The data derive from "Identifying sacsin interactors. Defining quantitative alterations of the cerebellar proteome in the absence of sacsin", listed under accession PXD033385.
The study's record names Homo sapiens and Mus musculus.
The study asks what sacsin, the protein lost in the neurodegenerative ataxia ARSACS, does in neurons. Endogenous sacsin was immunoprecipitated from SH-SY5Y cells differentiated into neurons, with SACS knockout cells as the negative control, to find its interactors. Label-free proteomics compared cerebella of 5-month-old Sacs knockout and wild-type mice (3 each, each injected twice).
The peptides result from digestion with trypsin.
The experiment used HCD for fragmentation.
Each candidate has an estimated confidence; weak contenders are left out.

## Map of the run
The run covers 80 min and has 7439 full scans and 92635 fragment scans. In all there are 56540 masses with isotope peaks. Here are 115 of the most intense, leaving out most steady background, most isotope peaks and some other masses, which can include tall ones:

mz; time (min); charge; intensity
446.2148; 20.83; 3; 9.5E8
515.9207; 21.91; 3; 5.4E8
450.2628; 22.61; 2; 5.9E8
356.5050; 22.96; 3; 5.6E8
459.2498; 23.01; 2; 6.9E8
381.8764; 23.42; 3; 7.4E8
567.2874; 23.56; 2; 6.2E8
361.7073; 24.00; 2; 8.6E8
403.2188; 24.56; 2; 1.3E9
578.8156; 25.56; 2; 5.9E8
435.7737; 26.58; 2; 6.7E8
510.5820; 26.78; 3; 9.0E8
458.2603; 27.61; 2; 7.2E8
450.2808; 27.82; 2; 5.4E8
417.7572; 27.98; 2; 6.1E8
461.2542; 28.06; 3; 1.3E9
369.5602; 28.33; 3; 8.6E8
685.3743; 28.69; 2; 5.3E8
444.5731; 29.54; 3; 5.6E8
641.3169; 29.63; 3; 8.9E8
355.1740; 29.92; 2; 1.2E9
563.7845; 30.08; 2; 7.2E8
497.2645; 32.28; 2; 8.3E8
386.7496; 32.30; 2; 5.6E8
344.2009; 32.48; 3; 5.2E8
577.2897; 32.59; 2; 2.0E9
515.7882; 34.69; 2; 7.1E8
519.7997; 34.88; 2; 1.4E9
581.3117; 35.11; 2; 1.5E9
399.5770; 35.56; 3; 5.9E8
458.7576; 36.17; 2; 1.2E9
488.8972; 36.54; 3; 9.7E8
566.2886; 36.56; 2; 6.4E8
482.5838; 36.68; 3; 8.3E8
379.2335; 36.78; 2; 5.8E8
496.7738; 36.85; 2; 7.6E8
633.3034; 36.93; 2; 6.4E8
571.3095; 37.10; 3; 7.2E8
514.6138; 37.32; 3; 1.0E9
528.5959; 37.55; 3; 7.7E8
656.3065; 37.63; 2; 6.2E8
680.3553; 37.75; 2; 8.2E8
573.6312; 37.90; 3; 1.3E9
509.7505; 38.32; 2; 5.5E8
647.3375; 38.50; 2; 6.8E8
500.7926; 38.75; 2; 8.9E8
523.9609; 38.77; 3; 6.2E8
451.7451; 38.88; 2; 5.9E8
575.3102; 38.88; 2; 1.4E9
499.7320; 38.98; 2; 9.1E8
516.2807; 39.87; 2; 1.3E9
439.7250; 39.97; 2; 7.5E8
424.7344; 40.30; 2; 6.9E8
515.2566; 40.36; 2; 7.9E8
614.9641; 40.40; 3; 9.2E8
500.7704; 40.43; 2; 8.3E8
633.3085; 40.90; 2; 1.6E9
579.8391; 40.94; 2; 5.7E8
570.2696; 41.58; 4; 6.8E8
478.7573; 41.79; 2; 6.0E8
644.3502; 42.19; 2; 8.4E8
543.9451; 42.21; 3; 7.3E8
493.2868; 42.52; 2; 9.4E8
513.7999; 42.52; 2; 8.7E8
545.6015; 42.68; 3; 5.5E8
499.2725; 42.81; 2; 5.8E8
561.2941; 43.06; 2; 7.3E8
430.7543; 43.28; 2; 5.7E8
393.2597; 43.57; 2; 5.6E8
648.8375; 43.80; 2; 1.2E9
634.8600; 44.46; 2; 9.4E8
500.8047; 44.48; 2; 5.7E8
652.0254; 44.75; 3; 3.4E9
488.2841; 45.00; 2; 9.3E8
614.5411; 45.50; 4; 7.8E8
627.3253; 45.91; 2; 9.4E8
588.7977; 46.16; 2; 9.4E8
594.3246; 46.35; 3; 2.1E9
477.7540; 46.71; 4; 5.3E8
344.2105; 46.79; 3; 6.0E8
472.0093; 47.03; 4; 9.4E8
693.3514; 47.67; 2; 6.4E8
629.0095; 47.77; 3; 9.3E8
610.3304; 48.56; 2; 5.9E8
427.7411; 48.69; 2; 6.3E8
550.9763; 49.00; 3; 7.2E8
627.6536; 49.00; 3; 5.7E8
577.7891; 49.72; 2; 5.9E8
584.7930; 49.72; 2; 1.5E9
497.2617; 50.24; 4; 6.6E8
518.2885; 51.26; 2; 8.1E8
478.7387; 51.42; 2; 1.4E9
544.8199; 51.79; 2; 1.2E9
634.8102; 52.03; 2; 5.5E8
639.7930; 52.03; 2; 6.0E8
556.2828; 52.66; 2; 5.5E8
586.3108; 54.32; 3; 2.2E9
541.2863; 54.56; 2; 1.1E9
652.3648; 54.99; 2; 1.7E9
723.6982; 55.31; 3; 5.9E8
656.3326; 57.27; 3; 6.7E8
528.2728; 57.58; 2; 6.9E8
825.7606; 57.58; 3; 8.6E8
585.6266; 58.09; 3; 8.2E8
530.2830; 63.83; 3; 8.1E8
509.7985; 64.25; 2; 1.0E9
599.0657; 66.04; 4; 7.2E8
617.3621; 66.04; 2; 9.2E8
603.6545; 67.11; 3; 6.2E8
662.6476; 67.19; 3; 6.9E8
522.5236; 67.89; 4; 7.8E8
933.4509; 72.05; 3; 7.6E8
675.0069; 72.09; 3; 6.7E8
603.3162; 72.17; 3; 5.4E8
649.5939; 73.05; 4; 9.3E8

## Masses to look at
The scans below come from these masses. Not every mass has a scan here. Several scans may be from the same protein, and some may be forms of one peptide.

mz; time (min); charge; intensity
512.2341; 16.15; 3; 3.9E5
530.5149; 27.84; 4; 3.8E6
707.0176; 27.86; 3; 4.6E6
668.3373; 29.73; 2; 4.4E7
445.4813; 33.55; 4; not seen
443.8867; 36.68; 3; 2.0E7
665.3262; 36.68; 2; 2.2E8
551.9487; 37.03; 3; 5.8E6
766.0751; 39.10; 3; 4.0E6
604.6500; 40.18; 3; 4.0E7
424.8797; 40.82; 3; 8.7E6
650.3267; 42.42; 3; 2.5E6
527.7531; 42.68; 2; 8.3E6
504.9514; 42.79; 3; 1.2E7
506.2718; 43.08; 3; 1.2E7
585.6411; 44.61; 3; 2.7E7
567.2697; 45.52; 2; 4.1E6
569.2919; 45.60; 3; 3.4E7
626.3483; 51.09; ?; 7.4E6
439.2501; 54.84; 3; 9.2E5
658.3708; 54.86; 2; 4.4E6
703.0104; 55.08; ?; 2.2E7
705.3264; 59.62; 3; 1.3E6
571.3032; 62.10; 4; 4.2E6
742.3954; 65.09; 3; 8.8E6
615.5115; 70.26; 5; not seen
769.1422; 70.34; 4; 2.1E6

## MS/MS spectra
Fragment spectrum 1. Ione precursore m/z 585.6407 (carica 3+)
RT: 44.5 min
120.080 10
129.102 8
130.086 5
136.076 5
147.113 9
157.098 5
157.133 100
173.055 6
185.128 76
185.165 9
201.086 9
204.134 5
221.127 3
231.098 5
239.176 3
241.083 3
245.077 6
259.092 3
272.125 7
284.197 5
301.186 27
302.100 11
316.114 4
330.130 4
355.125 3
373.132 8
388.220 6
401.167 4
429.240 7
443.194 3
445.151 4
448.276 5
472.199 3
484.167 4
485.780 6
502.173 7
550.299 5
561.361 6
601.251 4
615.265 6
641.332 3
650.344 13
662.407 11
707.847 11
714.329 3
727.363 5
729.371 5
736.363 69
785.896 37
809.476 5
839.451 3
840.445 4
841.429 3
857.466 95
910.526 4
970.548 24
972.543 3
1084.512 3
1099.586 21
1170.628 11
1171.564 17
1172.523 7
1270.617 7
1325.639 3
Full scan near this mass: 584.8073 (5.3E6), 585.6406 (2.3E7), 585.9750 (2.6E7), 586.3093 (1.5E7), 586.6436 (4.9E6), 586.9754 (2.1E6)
Identified fragments: 129.102 y1-18, 130.086 y1-17, 147.113 y1, 157.098 int VG, 157.133 a2, 173.055 int GD, 185.128 b2, 201.086 int EA, 204.134 y2, 245.077 int DE, 272.125 int VGD, 284.197 b3, 301.186 y3, 302.100 int GDE, 316.114 int DEA, 330.130 int EAE, 373.132 int GDEA, 388.220 y4, 401.167 int VGDE, 429.240 y8^2+, 443.194 int ELPC, 485.780 y9^2+, 550.299 y10^2+, 641.332 y12-18^2+, 650.344 y12^2+, 707.847 y13^2+, 727.363 y14-18^2+, 736.363 y14^2+, 785.896 y15^2+, 839.451 y8-18, 840.445 y8-17, 857.466 y8, 970.548 y9, 1099.586 y10, 1170.628 y11
Putative peptide: ALVGDEAELPCRISPGK - 99%

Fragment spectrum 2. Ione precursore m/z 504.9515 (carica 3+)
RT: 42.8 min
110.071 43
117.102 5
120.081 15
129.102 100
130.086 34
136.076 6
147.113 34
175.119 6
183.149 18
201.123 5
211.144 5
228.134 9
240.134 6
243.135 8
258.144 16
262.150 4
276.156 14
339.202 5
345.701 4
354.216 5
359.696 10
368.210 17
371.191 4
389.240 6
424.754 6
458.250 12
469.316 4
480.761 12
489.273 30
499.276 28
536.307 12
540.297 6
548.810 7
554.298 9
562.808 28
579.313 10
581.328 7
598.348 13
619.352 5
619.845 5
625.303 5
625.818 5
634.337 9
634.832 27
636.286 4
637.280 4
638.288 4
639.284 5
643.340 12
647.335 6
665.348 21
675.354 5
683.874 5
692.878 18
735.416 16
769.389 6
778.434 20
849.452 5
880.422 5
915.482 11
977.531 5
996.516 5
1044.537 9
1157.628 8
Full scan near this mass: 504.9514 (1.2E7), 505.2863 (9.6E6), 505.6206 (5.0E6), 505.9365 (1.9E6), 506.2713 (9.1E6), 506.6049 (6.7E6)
Identified fragments: 110.071 imm. H, 120.081 imm. F, 129.102 y1-18, 130.086 y1-17, 147.113 y1, 211.144 b2-17, 228.134 int VQ, 243.135 int LE, 258.144 y2-18, 276.156 y2, 339.202 b3-17, 359.696 b6-17^2+, 368.210 b6^2+, 371.191 int QLE, 389.240 y3, 424.754 b7^2+, 458.250 y7^2+, 469.316 b4, 480.761 b8-17^2+, 489.273 b8^2+, 499.276 p-17^3+, 536.307 y4, 554.298 b9-17^2+, 562.808 b9^2+, 579.313 y9^2+, 581.328 b5-17, 598.348 b5, 619.352 b10^2+, 634.337 y10-18^2+, 634.832 y10-17^2+, 643.340 y10^2+, 647.335 y5-18, 665.348 y5, 675.354 b11-17^2+, 683.874 b11^2+, 692.878 y11^2+, 735.416 b6, 778.434 y6, 915.482 y7, 977.531 b8, 1044.537 y8, 1157.628 y9
Putative peptide: KVQLEHLEFLEK - 99%

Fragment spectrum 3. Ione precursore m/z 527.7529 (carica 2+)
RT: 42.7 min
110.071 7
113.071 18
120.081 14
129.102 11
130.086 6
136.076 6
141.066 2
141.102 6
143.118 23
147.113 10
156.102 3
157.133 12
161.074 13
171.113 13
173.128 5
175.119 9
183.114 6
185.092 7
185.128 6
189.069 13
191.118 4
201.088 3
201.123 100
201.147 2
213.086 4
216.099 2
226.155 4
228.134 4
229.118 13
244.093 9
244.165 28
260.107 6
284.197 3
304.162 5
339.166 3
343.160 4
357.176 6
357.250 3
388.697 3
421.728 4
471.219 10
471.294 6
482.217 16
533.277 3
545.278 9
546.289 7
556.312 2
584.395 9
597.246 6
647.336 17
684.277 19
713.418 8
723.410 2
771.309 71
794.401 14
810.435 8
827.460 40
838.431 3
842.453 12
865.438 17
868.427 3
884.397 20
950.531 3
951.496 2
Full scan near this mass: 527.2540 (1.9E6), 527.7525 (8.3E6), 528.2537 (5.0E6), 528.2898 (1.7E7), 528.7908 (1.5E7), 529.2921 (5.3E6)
Identified fragments: 120.081 imm. F, 143.118 a2, 171.113 b2, 175.119 y1, 284.197 b3, 482.217 y4, 597.246 y5, 684.277 y6, 771.309 y7, 884.397 y8
Putative peptide: GLISSDGFCR - 99%

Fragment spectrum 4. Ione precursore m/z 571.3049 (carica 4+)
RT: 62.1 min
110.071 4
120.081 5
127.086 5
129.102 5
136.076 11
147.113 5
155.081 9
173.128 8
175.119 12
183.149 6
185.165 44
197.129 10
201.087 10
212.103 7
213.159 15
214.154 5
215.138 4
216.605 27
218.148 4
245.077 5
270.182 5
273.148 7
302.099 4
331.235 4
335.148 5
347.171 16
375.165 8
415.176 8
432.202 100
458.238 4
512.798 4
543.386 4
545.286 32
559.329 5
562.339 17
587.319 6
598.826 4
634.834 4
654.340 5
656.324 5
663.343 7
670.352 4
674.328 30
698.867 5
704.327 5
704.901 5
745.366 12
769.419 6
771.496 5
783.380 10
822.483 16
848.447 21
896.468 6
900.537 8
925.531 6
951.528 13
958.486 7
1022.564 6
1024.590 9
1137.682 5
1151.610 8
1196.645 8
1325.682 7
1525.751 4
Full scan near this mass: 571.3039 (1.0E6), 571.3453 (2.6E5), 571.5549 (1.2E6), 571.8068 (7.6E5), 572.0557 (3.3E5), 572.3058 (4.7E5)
Identified fragments: 127.086 int GP-28, 136.076 imm. Y, 155.081 int GP, 175.119 y1, 185.165 a2, 201.087 int EA, 212.103 int GPG, 213.159 b2, 216.605 y3^2+, 245.077 int DE, 270.182 b3, 273.148 y4^2+, 302.099 int GDE, 335.148 y2, 375.165 int GPGY, 415.176 y3-17, 432.202 y3, 512.798 b10^2+, 545.286 y4, 587.319 b6, 656.324 y5-18, 674.328 y5, 704.901 b14^2+, 745.366 y6, 769.419 b15^2+, 848.447 y15^2+, 958.486 y17^2+, 1024.590 b10, 1137.682 b11
Putative peptide: VIGPGYPIRALVGDEAELPC[+57.0215]R - 99%
Probable second peptide in the scan: QLEDILVLAK, charge 2, m/z 571.35; its peaks: 147.113 y1, 218.148 y2, 331.235 y3, 543.386 y5, 771.496 y7, 900.537 y8

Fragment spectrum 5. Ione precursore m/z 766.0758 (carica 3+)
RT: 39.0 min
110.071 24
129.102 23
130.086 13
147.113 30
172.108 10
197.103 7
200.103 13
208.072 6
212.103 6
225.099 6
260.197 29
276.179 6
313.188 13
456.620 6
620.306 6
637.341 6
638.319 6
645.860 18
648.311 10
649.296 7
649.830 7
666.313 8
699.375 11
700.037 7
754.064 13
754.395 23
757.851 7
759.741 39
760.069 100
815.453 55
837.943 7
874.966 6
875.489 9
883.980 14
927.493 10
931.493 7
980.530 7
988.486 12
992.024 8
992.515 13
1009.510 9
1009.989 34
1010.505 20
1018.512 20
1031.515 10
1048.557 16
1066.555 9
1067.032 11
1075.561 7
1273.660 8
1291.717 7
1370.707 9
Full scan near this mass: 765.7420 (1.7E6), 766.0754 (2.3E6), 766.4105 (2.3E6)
Identified fragments: 110.071 imm. H, 129.102 y1-18, 130.086 y1-17, 147.113 y1, 172.108 a2, 197.103 int SH-28, 200.103 b2, 212.103 int PN, 225.099 int SH, 260.197 y2, 313.188 b3, 637.341 y12-17^2+, 645.860 y12^2+, 648.311 b6-18, 649.296 b6-17, 649.830 b12-17^2+, 666.313 b6, 699.375 y19^3+, 754.395 b14-18^2+, 759.741 p-18^3+, 760.069 p-17^3+, 815.453 y15^2+, 874.966 y16-18^2+, 883.980 y16^2+, 927.493 y17^2+, 980.530 y9, 988.486 b9-17, 992.024 y18^2+, 1009.510 b19-18^2+, 1009.989 b19-17^2+, 1018.512 b19^2+, 1048.557 y19^2+, 1066.555 b20-17^2+, 1075.561 y20-17^2+
Putative peptide: QALESHPLEPGRPLPSPNDLK at M+1 - 90%

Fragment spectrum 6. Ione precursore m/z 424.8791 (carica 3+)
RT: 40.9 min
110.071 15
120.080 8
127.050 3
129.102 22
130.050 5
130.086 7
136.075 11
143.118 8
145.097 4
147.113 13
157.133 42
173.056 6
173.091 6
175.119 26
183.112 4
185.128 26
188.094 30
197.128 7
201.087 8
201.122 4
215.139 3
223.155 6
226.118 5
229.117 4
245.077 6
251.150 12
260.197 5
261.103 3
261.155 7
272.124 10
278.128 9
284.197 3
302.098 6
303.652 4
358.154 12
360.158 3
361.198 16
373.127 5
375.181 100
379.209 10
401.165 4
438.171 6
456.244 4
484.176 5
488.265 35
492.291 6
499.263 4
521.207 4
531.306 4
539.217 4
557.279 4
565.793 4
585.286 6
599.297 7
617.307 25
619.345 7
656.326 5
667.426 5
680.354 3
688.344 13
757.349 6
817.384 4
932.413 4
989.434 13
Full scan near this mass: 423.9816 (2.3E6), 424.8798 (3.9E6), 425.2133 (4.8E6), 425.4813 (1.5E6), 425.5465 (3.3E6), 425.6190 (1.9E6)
Relative to scan 1, the neutral mass is about 482.28 Da lighter. The peaks in common include scan 1's b2 and b3. Moved by the same mass, divided by the ion's charge: scan 1's y8 to 375.181 (y3 here), y8^2+ to 188.094 (y3^2+ here), y9 to 488.265 (y4 here), y10 to 617.307 (y5 here), y11 to 688.344 (y6 here).
Identified fragments: 157.133 a2, 173.056 int GD, 173.091 int EA-28, 175.119 y1, 185.128 b2, 188.094 y3^2+, 201.087 int EA, 245.077 int DE, 261.103 y2-17, 272.124 int VGD, 278.128 y2, 284.197 b3, 302.098 int GDE, 358.154 y3-17, 375.181 y3, 401.165 int VGDE, 456.244 b5, 488.265 y4, 585.286 b6, 599.297 y5-18, 617.307 y5, 656.326 b7, 688.344 y6, 817.384 y7, 932.413 y8, 989.434 y9
Putative peptide: ALVGDEAELPCR - 99%

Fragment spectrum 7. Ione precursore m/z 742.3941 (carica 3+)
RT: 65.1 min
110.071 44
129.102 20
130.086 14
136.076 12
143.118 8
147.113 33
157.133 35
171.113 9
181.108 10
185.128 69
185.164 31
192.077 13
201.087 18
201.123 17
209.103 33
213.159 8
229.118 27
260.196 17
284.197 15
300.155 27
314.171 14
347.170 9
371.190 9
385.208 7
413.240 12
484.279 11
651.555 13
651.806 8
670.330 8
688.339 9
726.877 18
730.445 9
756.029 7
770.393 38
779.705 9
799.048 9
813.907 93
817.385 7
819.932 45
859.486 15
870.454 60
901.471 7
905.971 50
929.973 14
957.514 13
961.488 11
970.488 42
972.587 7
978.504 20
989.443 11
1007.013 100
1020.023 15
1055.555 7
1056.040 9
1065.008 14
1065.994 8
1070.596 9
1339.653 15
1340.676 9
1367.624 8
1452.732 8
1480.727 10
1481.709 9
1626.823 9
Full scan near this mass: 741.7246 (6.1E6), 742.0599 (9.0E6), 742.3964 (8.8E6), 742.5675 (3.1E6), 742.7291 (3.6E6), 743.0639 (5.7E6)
Against scan 4, the neutral mass is about 57.03 Da lighter. Recurring here: that scan's b2. Shifted by that mass, divided by the ion's charge: that scan's y6 to 688.339, y15^2+ to 819.932, y17^2+ to 929.973.
Identified fragments: 136.076 imm. Y, 185.164 a2, 213.159 b2, 284.197 int ALV, 300.155 y5-18^2+, 314.171 int AEL, 385.208 int LVGD, 670.330 y6-18, 688.339 y6, 817.385 y7, 819.932 y15^2+, 901.471 y16^2+, 929.973 y17^2+, 978.504 y18^2+, 989.443 y9, 1007.013 y19^2+
Putative peptide: VIGPGYPIRALVGDEAELPCR - 90%

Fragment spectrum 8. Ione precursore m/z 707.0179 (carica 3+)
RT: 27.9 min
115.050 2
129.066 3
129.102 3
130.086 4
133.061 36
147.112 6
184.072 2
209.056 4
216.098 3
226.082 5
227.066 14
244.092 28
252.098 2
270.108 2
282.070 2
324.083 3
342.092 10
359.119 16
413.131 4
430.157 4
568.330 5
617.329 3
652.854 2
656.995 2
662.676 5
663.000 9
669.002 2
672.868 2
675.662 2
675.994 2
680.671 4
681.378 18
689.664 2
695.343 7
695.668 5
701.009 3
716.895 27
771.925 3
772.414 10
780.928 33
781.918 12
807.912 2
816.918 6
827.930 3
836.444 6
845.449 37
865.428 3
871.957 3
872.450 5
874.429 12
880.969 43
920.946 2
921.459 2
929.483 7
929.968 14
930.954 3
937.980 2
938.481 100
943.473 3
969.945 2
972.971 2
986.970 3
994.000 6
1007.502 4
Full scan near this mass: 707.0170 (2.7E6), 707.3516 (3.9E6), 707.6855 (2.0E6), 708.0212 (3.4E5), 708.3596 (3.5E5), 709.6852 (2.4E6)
Identified fragments: 129.102 y1-18, 130.086 y1-17, 147.112 y1, 216.098 a2, 226.082 b2-18, 227.066 b2-17, 244.092 b2, 342.092 b3-17, 359.119 b3, 413.131 b4-17, 430.157 b4, 568.330 y9^2+, 672.868 y11-17^2+, 681.378 y11^2+, 701.009 p-18^3+, 716.895 y12^2+, 771.925 y13-18^2+, 772.414 y13-17^2+, 780.928 y13^2+, 836.444 y14-18^2+, 845.449 y14^2+, 871.957 y15-18^2+, 872.450 y15-17^2+, 880.969 y15^2+, 929.483 y16-18^2+, 929.968 y16-17^2+, 938.481 y16^2+, 986.970 b17^2+, 994.000 y17-17^2+
Putative peptide: DQDAEQAPEYRGRTELLK - 90%

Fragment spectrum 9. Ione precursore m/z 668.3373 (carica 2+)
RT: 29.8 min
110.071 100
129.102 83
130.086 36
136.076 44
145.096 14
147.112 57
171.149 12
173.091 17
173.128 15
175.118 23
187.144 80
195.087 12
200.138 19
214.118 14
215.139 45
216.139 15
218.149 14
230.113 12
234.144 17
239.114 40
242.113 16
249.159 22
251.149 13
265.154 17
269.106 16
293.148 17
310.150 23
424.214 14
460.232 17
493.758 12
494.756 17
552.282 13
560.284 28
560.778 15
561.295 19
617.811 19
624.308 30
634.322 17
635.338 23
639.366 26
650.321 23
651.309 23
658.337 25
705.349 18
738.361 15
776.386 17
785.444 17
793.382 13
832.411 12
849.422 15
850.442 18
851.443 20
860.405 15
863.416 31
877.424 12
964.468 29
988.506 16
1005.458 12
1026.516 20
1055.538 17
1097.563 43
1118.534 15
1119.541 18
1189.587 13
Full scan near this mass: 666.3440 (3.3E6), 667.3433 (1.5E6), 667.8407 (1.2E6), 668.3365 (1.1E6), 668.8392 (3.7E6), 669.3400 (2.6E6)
Identified fragments: 110.071 imm. H, 129.102 y1-18, 130.086 y1-17, 136.076 imm. Y, 147.112 y1, 239.114 b2, 310.150 b3, 424.214 y3, 552.282 b5, 617.811 y10^2+, 1026.516 y8, 1097.563 y9, 1189.587 b10
Putative peptide: THAIEFVNYNK - 99%

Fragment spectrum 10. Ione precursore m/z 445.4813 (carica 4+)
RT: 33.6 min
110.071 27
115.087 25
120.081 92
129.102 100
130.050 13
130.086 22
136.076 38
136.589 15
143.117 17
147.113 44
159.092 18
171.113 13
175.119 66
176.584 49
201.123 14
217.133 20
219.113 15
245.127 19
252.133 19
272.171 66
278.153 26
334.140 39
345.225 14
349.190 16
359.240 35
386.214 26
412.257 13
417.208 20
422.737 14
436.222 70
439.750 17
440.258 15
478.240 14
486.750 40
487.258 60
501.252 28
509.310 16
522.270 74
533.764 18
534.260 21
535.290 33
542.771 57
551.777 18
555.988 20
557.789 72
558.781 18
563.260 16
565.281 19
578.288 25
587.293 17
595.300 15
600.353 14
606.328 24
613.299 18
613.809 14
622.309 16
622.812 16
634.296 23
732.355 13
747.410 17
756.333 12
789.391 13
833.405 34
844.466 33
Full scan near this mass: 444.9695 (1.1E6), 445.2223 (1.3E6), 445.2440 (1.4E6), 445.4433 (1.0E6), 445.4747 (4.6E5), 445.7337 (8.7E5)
Identified fragments: 110.071 imm. H, 129.102 y1-18, 130.086 y1-17, 147.113 y1, 278.153 y2, 349.190 y3, 417.208 b7^2+, 436.222 y4, 501.252 b9^2+, 535.290 y5, 542.771 b10-18^2+, 551.777 b10^2+, 578.288 b11-18^2+, 587.293 b11^2+, 595.300 b5, 606.328 y6, 613.809 b12-18^2+, 622.812 b12^2+, 732.355 b6, 833.405 b7
Putative peptide: C[+57.0215]AIHLHTPATAAVSAMK - 99%

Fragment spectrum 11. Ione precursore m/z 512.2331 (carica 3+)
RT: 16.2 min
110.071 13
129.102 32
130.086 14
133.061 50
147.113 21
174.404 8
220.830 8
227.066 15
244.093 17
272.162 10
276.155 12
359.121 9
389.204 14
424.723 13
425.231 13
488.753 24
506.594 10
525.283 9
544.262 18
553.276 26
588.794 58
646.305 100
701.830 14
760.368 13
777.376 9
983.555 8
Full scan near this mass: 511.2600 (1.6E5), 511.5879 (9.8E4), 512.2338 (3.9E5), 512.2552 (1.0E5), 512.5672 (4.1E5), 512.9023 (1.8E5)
Against scan 8, the neutral mass is about 584.35 Da lighter. Recurring here: scan 8's b2 and b3. Shifted by that mass, divided by the ion's charge: that scan's y9^2+ to 276.155 (y4^2+ here), y11^2+ to 389.204 (y6^2+ here), y12^2+ to 424.723 (y7^2+ here), y13^2+ to 488.753 (y8^2+ here), y14^2+ to 553.276 (y9^2+ here).
Identified fragments: 227.066 b2-17, 244.093 b2, 276.155 y4^2+, 359.121 b3, 389.204 y6^2+, 424.723 y7^2+, 488.753 y8^2+, 544.262 y9-18^2+, 553.276 y9^2+, 588.794 y10^2+, 646.305 y11^2+, 701.830 y12-17^2+, 760.368 y6-17
Putative peptide: DQDAEQAPEYRGR - 99%

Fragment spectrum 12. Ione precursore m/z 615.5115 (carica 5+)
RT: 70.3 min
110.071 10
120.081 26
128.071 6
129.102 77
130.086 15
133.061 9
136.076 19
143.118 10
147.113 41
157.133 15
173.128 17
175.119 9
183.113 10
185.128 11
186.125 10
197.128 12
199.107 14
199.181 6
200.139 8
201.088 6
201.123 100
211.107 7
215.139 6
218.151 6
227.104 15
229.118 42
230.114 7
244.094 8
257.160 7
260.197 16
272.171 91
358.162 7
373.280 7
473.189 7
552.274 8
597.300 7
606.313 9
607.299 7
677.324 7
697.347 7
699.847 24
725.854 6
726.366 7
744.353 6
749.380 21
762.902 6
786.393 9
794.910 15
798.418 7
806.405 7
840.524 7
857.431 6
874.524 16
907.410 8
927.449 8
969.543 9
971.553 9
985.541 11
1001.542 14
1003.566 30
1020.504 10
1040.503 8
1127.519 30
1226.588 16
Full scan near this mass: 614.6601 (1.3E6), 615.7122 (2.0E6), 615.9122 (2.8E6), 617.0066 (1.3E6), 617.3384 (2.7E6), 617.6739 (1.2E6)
Identified fragments: 110.071 imm. H, 120.081 imm. F, 136.076 imm. Y, 175.119 y1, 200.139 a2, 211.107 b2-17, 257.160 a3, 272.171 y2, 552.274 b10-18^2+, 699.847 y11^2+, 744.353 b7, 749.380 y12^2+, 907.410 b8, 1020.504 b9
Putative peptide: INGDKTDYLTVDQLVSFLNEHQRDPR - 90%

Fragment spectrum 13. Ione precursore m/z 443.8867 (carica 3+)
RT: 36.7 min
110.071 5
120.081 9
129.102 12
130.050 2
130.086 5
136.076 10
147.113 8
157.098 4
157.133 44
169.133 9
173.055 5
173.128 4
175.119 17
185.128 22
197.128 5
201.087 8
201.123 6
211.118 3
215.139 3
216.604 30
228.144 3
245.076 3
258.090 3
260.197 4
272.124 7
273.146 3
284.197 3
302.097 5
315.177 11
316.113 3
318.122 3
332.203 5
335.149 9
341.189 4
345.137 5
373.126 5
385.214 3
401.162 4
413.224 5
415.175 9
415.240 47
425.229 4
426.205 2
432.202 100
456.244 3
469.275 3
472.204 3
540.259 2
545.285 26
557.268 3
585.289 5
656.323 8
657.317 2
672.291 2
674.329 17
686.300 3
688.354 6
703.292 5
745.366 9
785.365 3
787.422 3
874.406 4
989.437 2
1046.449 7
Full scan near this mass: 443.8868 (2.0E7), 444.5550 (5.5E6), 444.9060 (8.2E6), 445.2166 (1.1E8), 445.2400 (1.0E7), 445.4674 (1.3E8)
Relative to scan 6, the neutral mass is about 57.02 Da heavier. Recurring here: that scan's b2, b3, b5, b6, b7 and y1. Shifted by that mass, divided by the ion's charge: that scan's y2 to 335.149, y3 to 432.202, y3^2+ to 216.604, y4 to 545.285, y5 to 674.329.
Identified fragments: 129.102 int VG-28, 157.098 int VG, 157.133 a2, 173.055 int GD, 175.119 y1, 185.128 b2, 201.087 int EA, 216.604 y3^2+, 245.076 int DE, 258.090 int PC[+57.0215], 272.124 int VGD, 273.146 y4^2+, 284.197 b3, 302.097 int GDE, 316.113 int DEA, 318.122 y2-17, 335.149 y2, 415.175 y3-17, 432.202 y3, 456.244 b5, 545.285 y4, 585.289 b6, 656.323 b7, 674.329 y5, 745.366 y6, 785.365 b8, 874.406 y7, 989.437 y8, 1046.449 y9
Putative peptide: ALVGDEAELPC[+57.0215]R - 99%

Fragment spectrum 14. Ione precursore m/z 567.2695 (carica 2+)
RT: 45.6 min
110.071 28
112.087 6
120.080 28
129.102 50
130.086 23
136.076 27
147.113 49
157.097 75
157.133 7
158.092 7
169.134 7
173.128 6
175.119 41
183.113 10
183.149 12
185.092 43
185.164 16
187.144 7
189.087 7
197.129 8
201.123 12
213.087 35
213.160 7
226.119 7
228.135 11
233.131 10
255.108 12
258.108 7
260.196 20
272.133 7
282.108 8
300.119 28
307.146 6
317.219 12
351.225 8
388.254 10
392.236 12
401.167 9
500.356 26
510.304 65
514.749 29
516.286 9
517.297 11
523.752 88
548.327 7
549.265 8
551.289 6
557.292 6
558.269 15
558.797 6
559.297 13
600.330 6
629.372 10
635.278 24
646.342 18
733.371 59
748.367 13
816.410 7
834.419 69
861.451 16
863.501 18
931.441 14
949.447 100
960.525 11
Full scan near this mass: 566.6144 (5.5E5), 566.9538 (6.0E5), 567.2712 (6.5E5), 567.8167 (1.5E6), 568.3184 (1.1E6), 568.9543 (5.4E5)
Identified fragments: 129.102 y1-18, 130.086 y1-17, 147.113 y1, 157.097 a2, 185.092 b2, 189.087 int TS, 213.087 int PD, 258.108 int EQ, 260.196 y2, 282.108 b3-18, 300.119 b3, 388.254 y3, 401.167 b4, 514.749 y9-18^2+, 517.297 y4, 523.752 y9^2+, 558.269 p-18^2+, 646.342 y5, 733.371 y6, 816.410 y7-18, 834.419 y7, 931.441 y8-18, 949.447 y8
Putative peptide: SPDTSEEQIK - 99%

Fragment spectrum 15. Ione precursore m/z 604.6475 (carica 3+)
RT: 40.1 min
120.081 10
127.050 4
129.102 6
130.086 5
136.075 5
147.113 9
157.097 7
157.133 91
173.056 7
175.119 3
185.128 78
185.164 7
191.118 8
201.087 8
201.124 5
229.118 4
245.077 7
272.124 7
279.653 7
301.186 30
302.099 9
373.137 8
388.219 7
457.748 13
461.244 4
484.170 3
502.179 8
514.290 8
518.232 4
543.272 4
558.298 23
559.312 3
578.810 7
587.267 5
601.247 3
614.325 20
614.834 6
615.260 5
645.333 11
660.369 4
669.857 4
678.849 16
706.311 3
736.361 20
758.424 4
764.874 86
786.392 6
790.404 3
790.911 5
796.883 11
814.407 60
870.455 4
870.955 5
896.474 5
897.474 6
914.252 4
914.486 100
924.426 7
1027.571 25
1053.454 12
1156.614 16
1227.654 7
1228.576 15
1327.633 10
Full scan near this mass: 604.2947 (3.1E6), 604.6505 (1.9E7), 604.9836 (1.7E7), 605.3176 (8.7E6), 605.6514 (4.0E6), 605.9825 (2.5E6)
Relative to scan 1, the neutral mass is about 57.02 Da heavier. The peaks in common include scan 1's b2, y1, y3 and y4. Moved by the same mass, divided by the ion's charge: scan 1's y8 to 914.486, y8^2+ to 457.748, y9 to 1027.571, y9^2+ to 514.290, y10 to 1156.614.
Identified fragments: 129.102 y1-18, 130.086 y1-17, 147.113 y1, 157.097 int VG, 157.133 a2, 173.056 int GD, 185.128 b2, 201.087 int EA, 201.124 int IS, 245.077 int DE, 272.124 int VGD, 301.186 y3, 302.099 int GDE, 373.137 int GDEA, 388.219 y4, 457.748 y8^2+, 514.290 y9^2+, 543.272 y15^3+, 578.810 y10^2+, 614.325 y11^2+, 678.849 y12^2+, 736.361 y13^2+, 764.874 y14^2+, 814.407 y15^2+, 870.955 y16^2+, 896.474 y8-18, 914.486 y8, 1027.571 y9, 1156.614 y10, 1227.654 y11
Putative peptide: ALVGDEAELPC[+57.0215]RISPGK - 99%
Probable second peptide in the scan: AFTGREFDELSPSAQR, charge 3, m/z 604.29; its peaks: 175.119 y1, 461.244 y4, 558.298 y5, 645.333 y6, 924.426 b8

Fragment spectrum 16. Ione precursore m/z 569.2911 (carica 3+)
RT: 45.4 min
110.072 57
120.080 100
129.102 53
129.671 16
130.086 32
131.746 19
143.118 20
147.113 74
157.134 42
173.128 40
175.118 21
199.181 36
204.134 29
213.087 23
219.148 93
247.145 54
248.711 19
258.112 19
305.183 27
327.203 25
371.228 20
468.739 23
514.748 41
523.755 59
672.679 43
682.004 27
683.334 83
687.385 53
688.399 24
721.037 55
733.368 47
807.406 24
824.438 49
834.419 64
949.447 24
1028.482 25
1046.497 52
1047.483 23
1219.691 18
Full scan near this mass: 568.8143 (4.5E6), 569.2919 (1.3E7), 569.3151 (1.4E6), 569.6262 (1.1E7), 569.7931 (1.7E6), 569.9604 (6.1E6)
Relative to scan 14, the neutral mass is about 572.33 Da heavier. Shared peaks include scan 14's y1, y6, y7, y8 and y9^2+.
Identified fragments: 120.080 imm. F, 129.102 y1-18, 130.086 y1-17, 147.113 y1, 213.087 int PD, 219.148 a2, 247.145 b2, 327.203 int VGGL, 371.228 y3-17, 514.748 y9-18^2+, 523.755 y9^2+, 733.368 y6, 834.419 y7, 949.447 y8, 1028.482 y9-18, 1046.497 y9
Putative peptide: VFVGGLSPDTSEEQIK - 90%

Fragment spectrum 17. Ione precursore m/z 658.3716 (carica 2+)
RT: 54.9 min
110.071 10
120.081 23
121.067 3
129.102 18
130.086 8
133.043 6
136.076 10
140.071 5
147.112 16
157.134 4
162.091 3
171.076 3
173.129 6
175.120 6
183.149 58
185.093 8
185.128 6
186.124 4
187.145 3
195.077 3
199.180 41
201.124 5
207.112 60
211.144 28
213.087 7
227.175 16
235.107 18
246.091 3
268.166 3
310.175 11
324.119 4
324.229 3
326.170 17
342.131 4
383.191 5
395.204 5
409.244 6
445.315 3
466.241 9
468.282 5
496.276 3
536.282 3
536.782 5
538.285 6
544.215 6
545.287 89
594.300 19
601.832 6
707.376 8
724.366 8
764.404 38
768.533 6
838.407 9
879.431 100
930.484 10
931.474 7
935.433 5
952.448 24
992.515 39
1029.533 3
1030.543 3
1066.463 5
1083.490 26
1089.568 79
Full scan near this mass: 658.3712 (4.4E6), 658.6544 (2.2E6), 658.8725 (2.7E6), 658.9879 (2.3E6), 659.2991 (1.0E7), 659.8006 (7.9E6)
Identified fragments: 136.076 imm. Y, 175.120 y1, 183.149 int LP-28, 199.180 a2, 211.144 int LP, 227.175 b2, 324.229 b3, 326.170 int PLD, 383.191 int PLDG, 395.204 y3, 466.241 y4, 496.276 int PLDGL, 536.282 y10-18^2+, 545.287 y10^2+, 594.300 y5, 601.832 y11^2+, 707.376 y6, 764.404 y7, 879.431 y8, 992.515 y9, 1089.568 y10
Putative peptide: ILPLDGLQAGYR - 99%
Probable second peptide in the scan: SFMNNWEVYK, charge 2, m/z 659.30; its peaks: 147.112 y1, 235.107 b2, 310.175 y2, 409.244 y3, 538.285 y4, 724.366 y5, 838.407 y6, 952.448 y7, 1083.490 y8

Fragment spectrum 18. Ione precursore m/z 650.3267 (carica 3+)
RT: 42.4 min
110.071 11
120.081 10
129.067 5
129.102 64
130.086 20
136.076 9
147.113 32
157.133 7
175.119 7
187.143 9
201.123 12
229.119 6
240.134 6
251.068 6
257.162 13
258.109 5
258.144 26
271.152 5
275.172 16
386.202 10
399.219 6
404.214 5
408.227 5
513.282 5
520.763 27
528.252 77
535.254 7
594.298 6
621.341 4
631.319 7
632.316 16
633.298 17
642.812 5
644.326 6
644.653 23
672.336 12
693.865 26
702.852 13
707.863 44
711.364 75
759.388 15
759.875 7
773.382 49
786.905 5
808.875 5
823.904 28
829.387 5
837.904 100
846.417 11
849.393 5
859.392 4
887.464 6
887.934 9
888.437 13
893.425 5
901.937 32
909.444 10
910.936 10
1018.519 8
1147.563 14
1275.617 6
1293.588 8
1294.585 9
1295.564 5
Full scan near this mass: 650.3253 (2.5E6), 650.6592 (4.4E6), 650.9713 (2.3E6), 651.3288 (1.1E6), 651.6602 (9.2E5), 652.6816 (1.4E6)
Identified fragments: 120.081 imm. F, 129.102 y1-18, 130.086 y1-17, 147.113 y1, 201.123 int DL-28, 229.119 int DL, 257.162 y2-18, 258.109 int EQ, 258.144 y2-17, 271.152 b2, 275.172 y2, 386.202 y3-18, 399.219 b7^2+, 404.214 y3, 513.282 int DLRQ, 520.763 b9^2+, 528.252 b5, 535.254 y4, 594.298 b10^2+, 642.812 b11-17^2+, 644.326 p-18^3+, 644.653 p-17^3+, 702.852 y11-17^2+, 707.863 b12^2+, 711.364 y11^2+, 759.875 y12-18^2+, 773.382 b13^2+, 829.387 b14-17^2+, 837.904 b14^2+, 893.425 b15-17^2+, 901.937 b15^2+, 909.444 y7
Putative peptide: NRAADLRQDFNLMEQK - 99%

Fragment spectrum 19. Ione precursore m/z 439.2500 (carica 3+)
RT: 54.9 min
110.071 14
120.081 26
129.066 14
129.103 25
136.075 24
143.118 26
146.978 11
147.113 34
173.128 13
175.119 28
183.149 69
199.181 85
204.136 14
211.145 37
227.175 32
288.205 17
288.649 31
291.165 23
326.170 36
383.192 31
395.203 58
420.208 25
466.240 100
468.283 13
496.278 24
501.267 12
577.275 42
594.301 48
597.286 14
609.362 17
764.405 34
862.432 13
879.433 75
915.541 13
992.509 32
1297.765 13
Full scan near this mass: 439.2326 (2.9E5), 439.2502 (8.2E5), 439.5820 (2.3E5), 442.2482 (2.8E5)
Same neutral mass as scan 17, in a different charge state and at about the same time. Recurring here: scan 17's b2, y1, y3, y4, y5, y7, y8 and y9.
Identified fragments: 129.066 int AG, 136.075 imm. Y, 175.119 y1, 183.149 int LP-28, 199.181 a2, 211.145 int LP, 227.175 b2, 326.170 int PLD, 383.192 int PLDG, 395.203 y3, 466.240 y4, 496.278 int PLDGL, 577.275 y5-17, 594.301 y5, 609.362 b6, 764.405 y7, 879.433 y8, 992.509 y9
Putative peptide: ILPLDGLQAGYR - 99%

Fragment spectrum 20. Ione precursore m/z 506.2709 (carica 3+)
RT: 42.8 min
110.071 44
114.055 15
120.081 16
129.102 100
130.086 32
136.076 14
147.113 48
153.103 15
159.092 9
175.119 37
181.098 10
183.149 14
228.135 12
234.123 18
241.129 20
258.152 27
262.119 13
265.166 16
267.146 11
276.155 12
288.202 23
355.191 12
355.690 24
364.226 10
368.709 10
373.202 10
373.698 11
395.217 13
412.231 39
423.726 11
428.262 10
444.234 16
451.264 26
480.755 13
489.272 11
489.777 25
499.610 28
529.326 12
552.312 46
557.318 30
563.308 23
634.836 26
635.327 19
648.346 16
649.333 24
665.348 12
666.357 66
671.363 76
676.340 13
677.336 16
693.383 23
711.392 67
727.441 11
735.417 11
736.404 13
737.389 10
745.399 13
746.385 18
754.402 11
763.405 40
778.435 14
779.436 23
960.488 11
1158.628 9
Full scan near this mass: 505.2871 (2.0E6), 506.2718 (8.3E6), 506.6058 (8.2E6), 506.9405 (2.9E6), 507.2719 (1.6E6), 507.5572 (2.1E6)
Identified fragments: 136.076 imm. Y, 159.092 imm. W, 175.119 y1, 241.129 b2-17, 258.152 b2, 288.202 y2, 373.202 y6-18^2+, 373.698 y6-17^2+, 423.726 y7^2+, 444.234 b3, 451.264 y3, 529.326 a4, 552.312 y4, 557.318 b4, 648.346 y5-18, 649.333 y5-17, 666.357 y5, 671.363 b5, 745.399 y6-18, 746.385 y6-17, 754.402 b6, 763.405 y6, 960.488 y8
Putative peptide: TRWLNT[-18.0106]PNTYLR - 90%

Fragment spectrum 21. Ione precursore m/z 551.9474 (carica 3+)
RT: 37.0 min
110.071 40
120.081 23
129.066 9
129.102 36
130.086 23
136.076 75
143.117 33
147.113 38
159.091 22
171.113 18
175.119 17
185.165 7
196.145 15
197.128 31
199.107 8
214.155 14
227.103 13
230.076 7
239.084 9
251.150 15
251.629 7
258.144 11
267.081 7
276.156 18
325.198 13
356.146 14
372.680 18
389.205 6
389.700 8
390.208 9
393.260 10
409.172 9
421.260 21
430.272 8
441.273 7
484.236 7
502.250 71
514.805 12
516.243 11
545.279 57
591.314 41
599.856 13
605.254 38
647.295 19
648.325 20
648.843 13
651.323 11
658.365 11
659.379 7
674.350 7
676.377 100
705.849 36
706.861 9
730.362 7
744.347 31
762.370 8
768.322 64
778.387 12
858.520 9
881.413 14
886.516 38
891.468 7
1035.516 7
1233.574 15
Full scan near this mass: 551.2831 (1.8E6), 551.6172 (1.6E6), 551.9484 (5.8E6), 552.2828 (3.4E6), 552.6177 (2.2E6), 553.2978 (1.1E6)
Identified fragments: 110.071 imm. H, 129.102 y1-18, 130.086 y1-17, 136.076 imm. Y, 143.117 a2, 147.113 y1, 171.113 b2, 199.107 int PT, 227.103 int PE, 239.084 int YC-28, 251.150 int LH, 251.629 y4^2+, 258.144 y2-18, 267.081 int YC, 276.156 y2, 356.146 int PEE, 393.260 a4, 421.260 b4, 484.236 y4-18, 502.250 y4, 605.254 y5, 658.365 b7-18, 676.377 b7, 768.322 y6, 858.520 a9, 881.413 y7, 886.516 b9, 1233.574 y11
Putative peptide: AVLHPTGPLYCPEEK - 99%

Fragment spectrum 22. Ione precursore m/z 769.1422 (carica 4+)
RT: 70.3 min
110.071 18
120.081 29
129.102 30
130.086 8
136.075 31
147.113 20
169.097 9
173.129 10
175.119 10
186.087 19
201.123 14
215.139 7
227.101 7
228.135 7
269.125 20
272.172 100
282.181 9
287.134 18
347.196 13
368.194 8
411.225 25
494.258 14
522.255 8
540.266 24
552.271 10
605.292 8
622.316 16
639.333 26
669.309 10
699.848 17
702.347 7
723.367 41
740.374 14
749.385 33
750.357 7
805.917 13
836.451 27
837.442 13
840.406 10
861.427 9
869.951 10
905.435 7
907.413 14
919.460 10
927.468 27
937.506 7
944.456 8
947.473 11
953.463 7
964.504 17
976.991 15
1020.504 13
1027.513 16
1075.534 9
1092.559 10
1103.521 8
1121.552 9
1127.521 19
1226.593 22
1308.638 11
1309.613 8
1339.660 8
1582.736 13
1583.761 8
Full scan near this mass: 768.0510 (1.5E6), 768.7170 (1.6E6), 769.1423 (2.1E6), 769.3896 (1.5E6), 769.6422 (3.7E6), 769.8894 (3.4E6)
The same neutral mass as scan 12, in a different charge state and at about the same time. Recurring here: scan 12's b8, b9, y1, y2, y11^2+ and y12^2+.
Identified fragments: 110.071 imm. H, 120.081 imm. F, 136.075 imm. Y, 173.129 int TV-28, 175.119 y1, 201.123 int TV, 215.139 int LT, 228.135 b2, 272.172 y2, 552.271 b10-18^2+, 699.848 y11^2+, 740.374 y12-18^2+, 749.385 y12^2+, 805.917 y13^2+, 861.427 y14-17^2+, 869.951 y14^2+, 907.413 b8, 919.460 y7-18, 927.468 y15^2+, 976.991 y16^2+, 1020.504 b9, 1027.513 y17^2+, 1075.534 y18-17^2+, 1103.521 b10-18, 1121.552 b10
Putative peptide: INGDKTDYLTVDQLVSFLNEHQRDPR - 90%
Probable second peptide in the scan: ANTVYGLGFASEQQLTQFAEK, charge 3, m/z 768.05; its peaks: 147.113 y1, 186.087 b2, 287.134 b3, 494.258 y4, 622.316 y5, 723.367 y6, 836.451 y7, 964.504 y8, 1308.638 y11, 1583.761 y14

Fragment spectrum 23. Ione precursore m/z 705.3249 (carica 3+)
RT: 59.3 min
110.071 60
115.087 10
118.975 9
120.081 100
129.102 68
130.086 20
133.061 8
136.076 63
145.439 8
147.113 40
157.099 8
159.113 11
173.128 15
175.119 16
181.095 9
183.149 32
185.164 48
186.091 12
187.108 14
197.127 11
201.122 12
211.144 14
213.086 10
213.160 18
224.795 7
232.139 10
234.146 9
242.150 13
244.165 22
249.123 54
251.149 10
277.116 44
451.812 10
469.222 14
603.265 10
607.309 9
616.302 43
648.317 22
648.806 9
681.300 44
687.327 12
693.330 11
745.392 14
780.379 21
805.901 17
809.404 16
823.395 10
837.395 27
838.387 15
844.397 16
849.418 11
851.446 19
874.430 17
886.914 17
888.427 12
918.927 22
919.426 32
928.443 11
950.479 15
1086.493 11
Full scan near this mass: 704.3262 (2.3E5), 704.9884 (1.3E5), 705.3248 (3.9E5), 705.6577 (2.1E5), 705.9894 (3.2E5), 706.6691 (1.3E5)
Identified fragments: 120.081 imm. F, 136.076 imm. Y, 175.119 y1, 249.123 a2, 277.116 b2, 469.222 y3, 681.300 y5, 780.379 y13^2+, 809.404 y6, 837.395 y14^2+, 918.927 y15^2+, 919.426 y15^2+ isotope
Putative peptide: FEYNGSC[+57.0215]GYLLKPDFM[+15.9949]R at M+1 - 85% or anything else - 15%

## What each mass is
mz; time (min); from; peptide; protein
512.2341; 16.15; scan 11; DQDAEQAPEYRGR; Mog
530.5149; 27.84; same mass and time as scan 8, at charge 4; DQDAEQAPEYRGRTELLK; Mog
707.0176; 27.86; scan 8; DQDAEQAPEYRGRTELLK; Mog
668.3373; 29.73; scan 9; THAIEFVNYNK; Plcb4
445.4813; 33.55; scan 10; C[+57.0215]AIHLHTPATAAVSAMK; Add2
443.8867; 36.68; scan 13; ALVGDEAELPC[+57.0215]R; Mog
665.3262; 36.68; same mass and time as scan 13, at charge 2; ALVGDEAELPC[+57.0215]R; Mog
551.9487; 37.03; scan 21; AVLHPTGPLYCPEEK; Rhot1
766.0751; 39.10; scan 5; QALESHPLEPGRPLPSPNDLK at M+1; Plcb4
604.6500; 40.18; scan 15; ALVGDEAELPC[+57.0215]RISPGK; Mog
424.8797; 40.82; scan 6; ALVGDEAELPCR; Mog
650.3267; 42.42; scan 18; NRAADLRQDFNLMEQK; Add2
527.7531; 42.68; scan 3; GLISSDGFCR; Plcb4
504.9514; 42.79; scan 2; KVQLEHLEFLEK; Plcb4
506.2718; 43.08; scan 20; TRWLNT[-18.0106]PNTYLR; Add2
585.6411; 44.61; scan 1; ALVGDEAELPCRISPGK; Mog
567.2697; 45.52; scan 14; SPDTSEEQIK; Hnrnpdl
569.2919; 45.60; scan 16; VFVGGLSPDTSEEQIK; Hnrnpdl
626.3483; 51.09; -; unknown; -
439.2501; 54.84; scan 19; ILPLDGLQAGYR; Plcb4
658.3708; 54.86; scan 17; ILPLDGLQAGYR; Plcb4
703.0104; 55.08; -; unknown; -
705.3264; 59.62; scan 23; FEYNGSC[+57.0215]GYLLKPDFM[+15.9949]R at M+1; Plcb4
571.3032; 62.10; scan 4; VIGPGYPIRALVGDEAELPC[+57.0215]R; Mog
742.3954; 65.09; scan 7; VIGPGYPIRALVGDEAELPCR; Mog
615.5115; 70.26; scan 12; INGDKTDYLTVDQLVSFLNEHQRDPR; Plcb4
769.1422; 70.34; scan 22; INGDKTDYLTVDQLVSFLNEHQRDPR; Plcb4

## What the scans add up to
- Scans 1, 4, 6, 7, 8, 11, 13 and 15: 5 peptides of Myelin-oligodendrocyte glycoprotein (Mog, Q61885). These scans cover residues 33-58 and 84-101 of its 246 residues.
- Scans 2, 3, 5, 9, 12, 17, 19, 22 and 23: 7 peptides of 1-phosphatidylinositol 4,5-bisphosphate phosphodiesterase (Plcb4, Q91UZ1). These scans cover residues 229-254, 285-294, 435-455, 606-616, 665-681, 786-797 and 1138-1149 of its 1175 residues.
- Scans 10, 18 and 20: 3 peptides of Beta-adducin (Add2, Q9QYB8). These scans cover residues 36-51, 224-240 and 431-442 of its 725 residues.
- Scans 14 and 16: 2 peptides of Heterogeneous nuclear ribonucleoprotein D-like (Hnrnpdl, Q9Z130). These scans cover residues 116-131 of its 301 residues.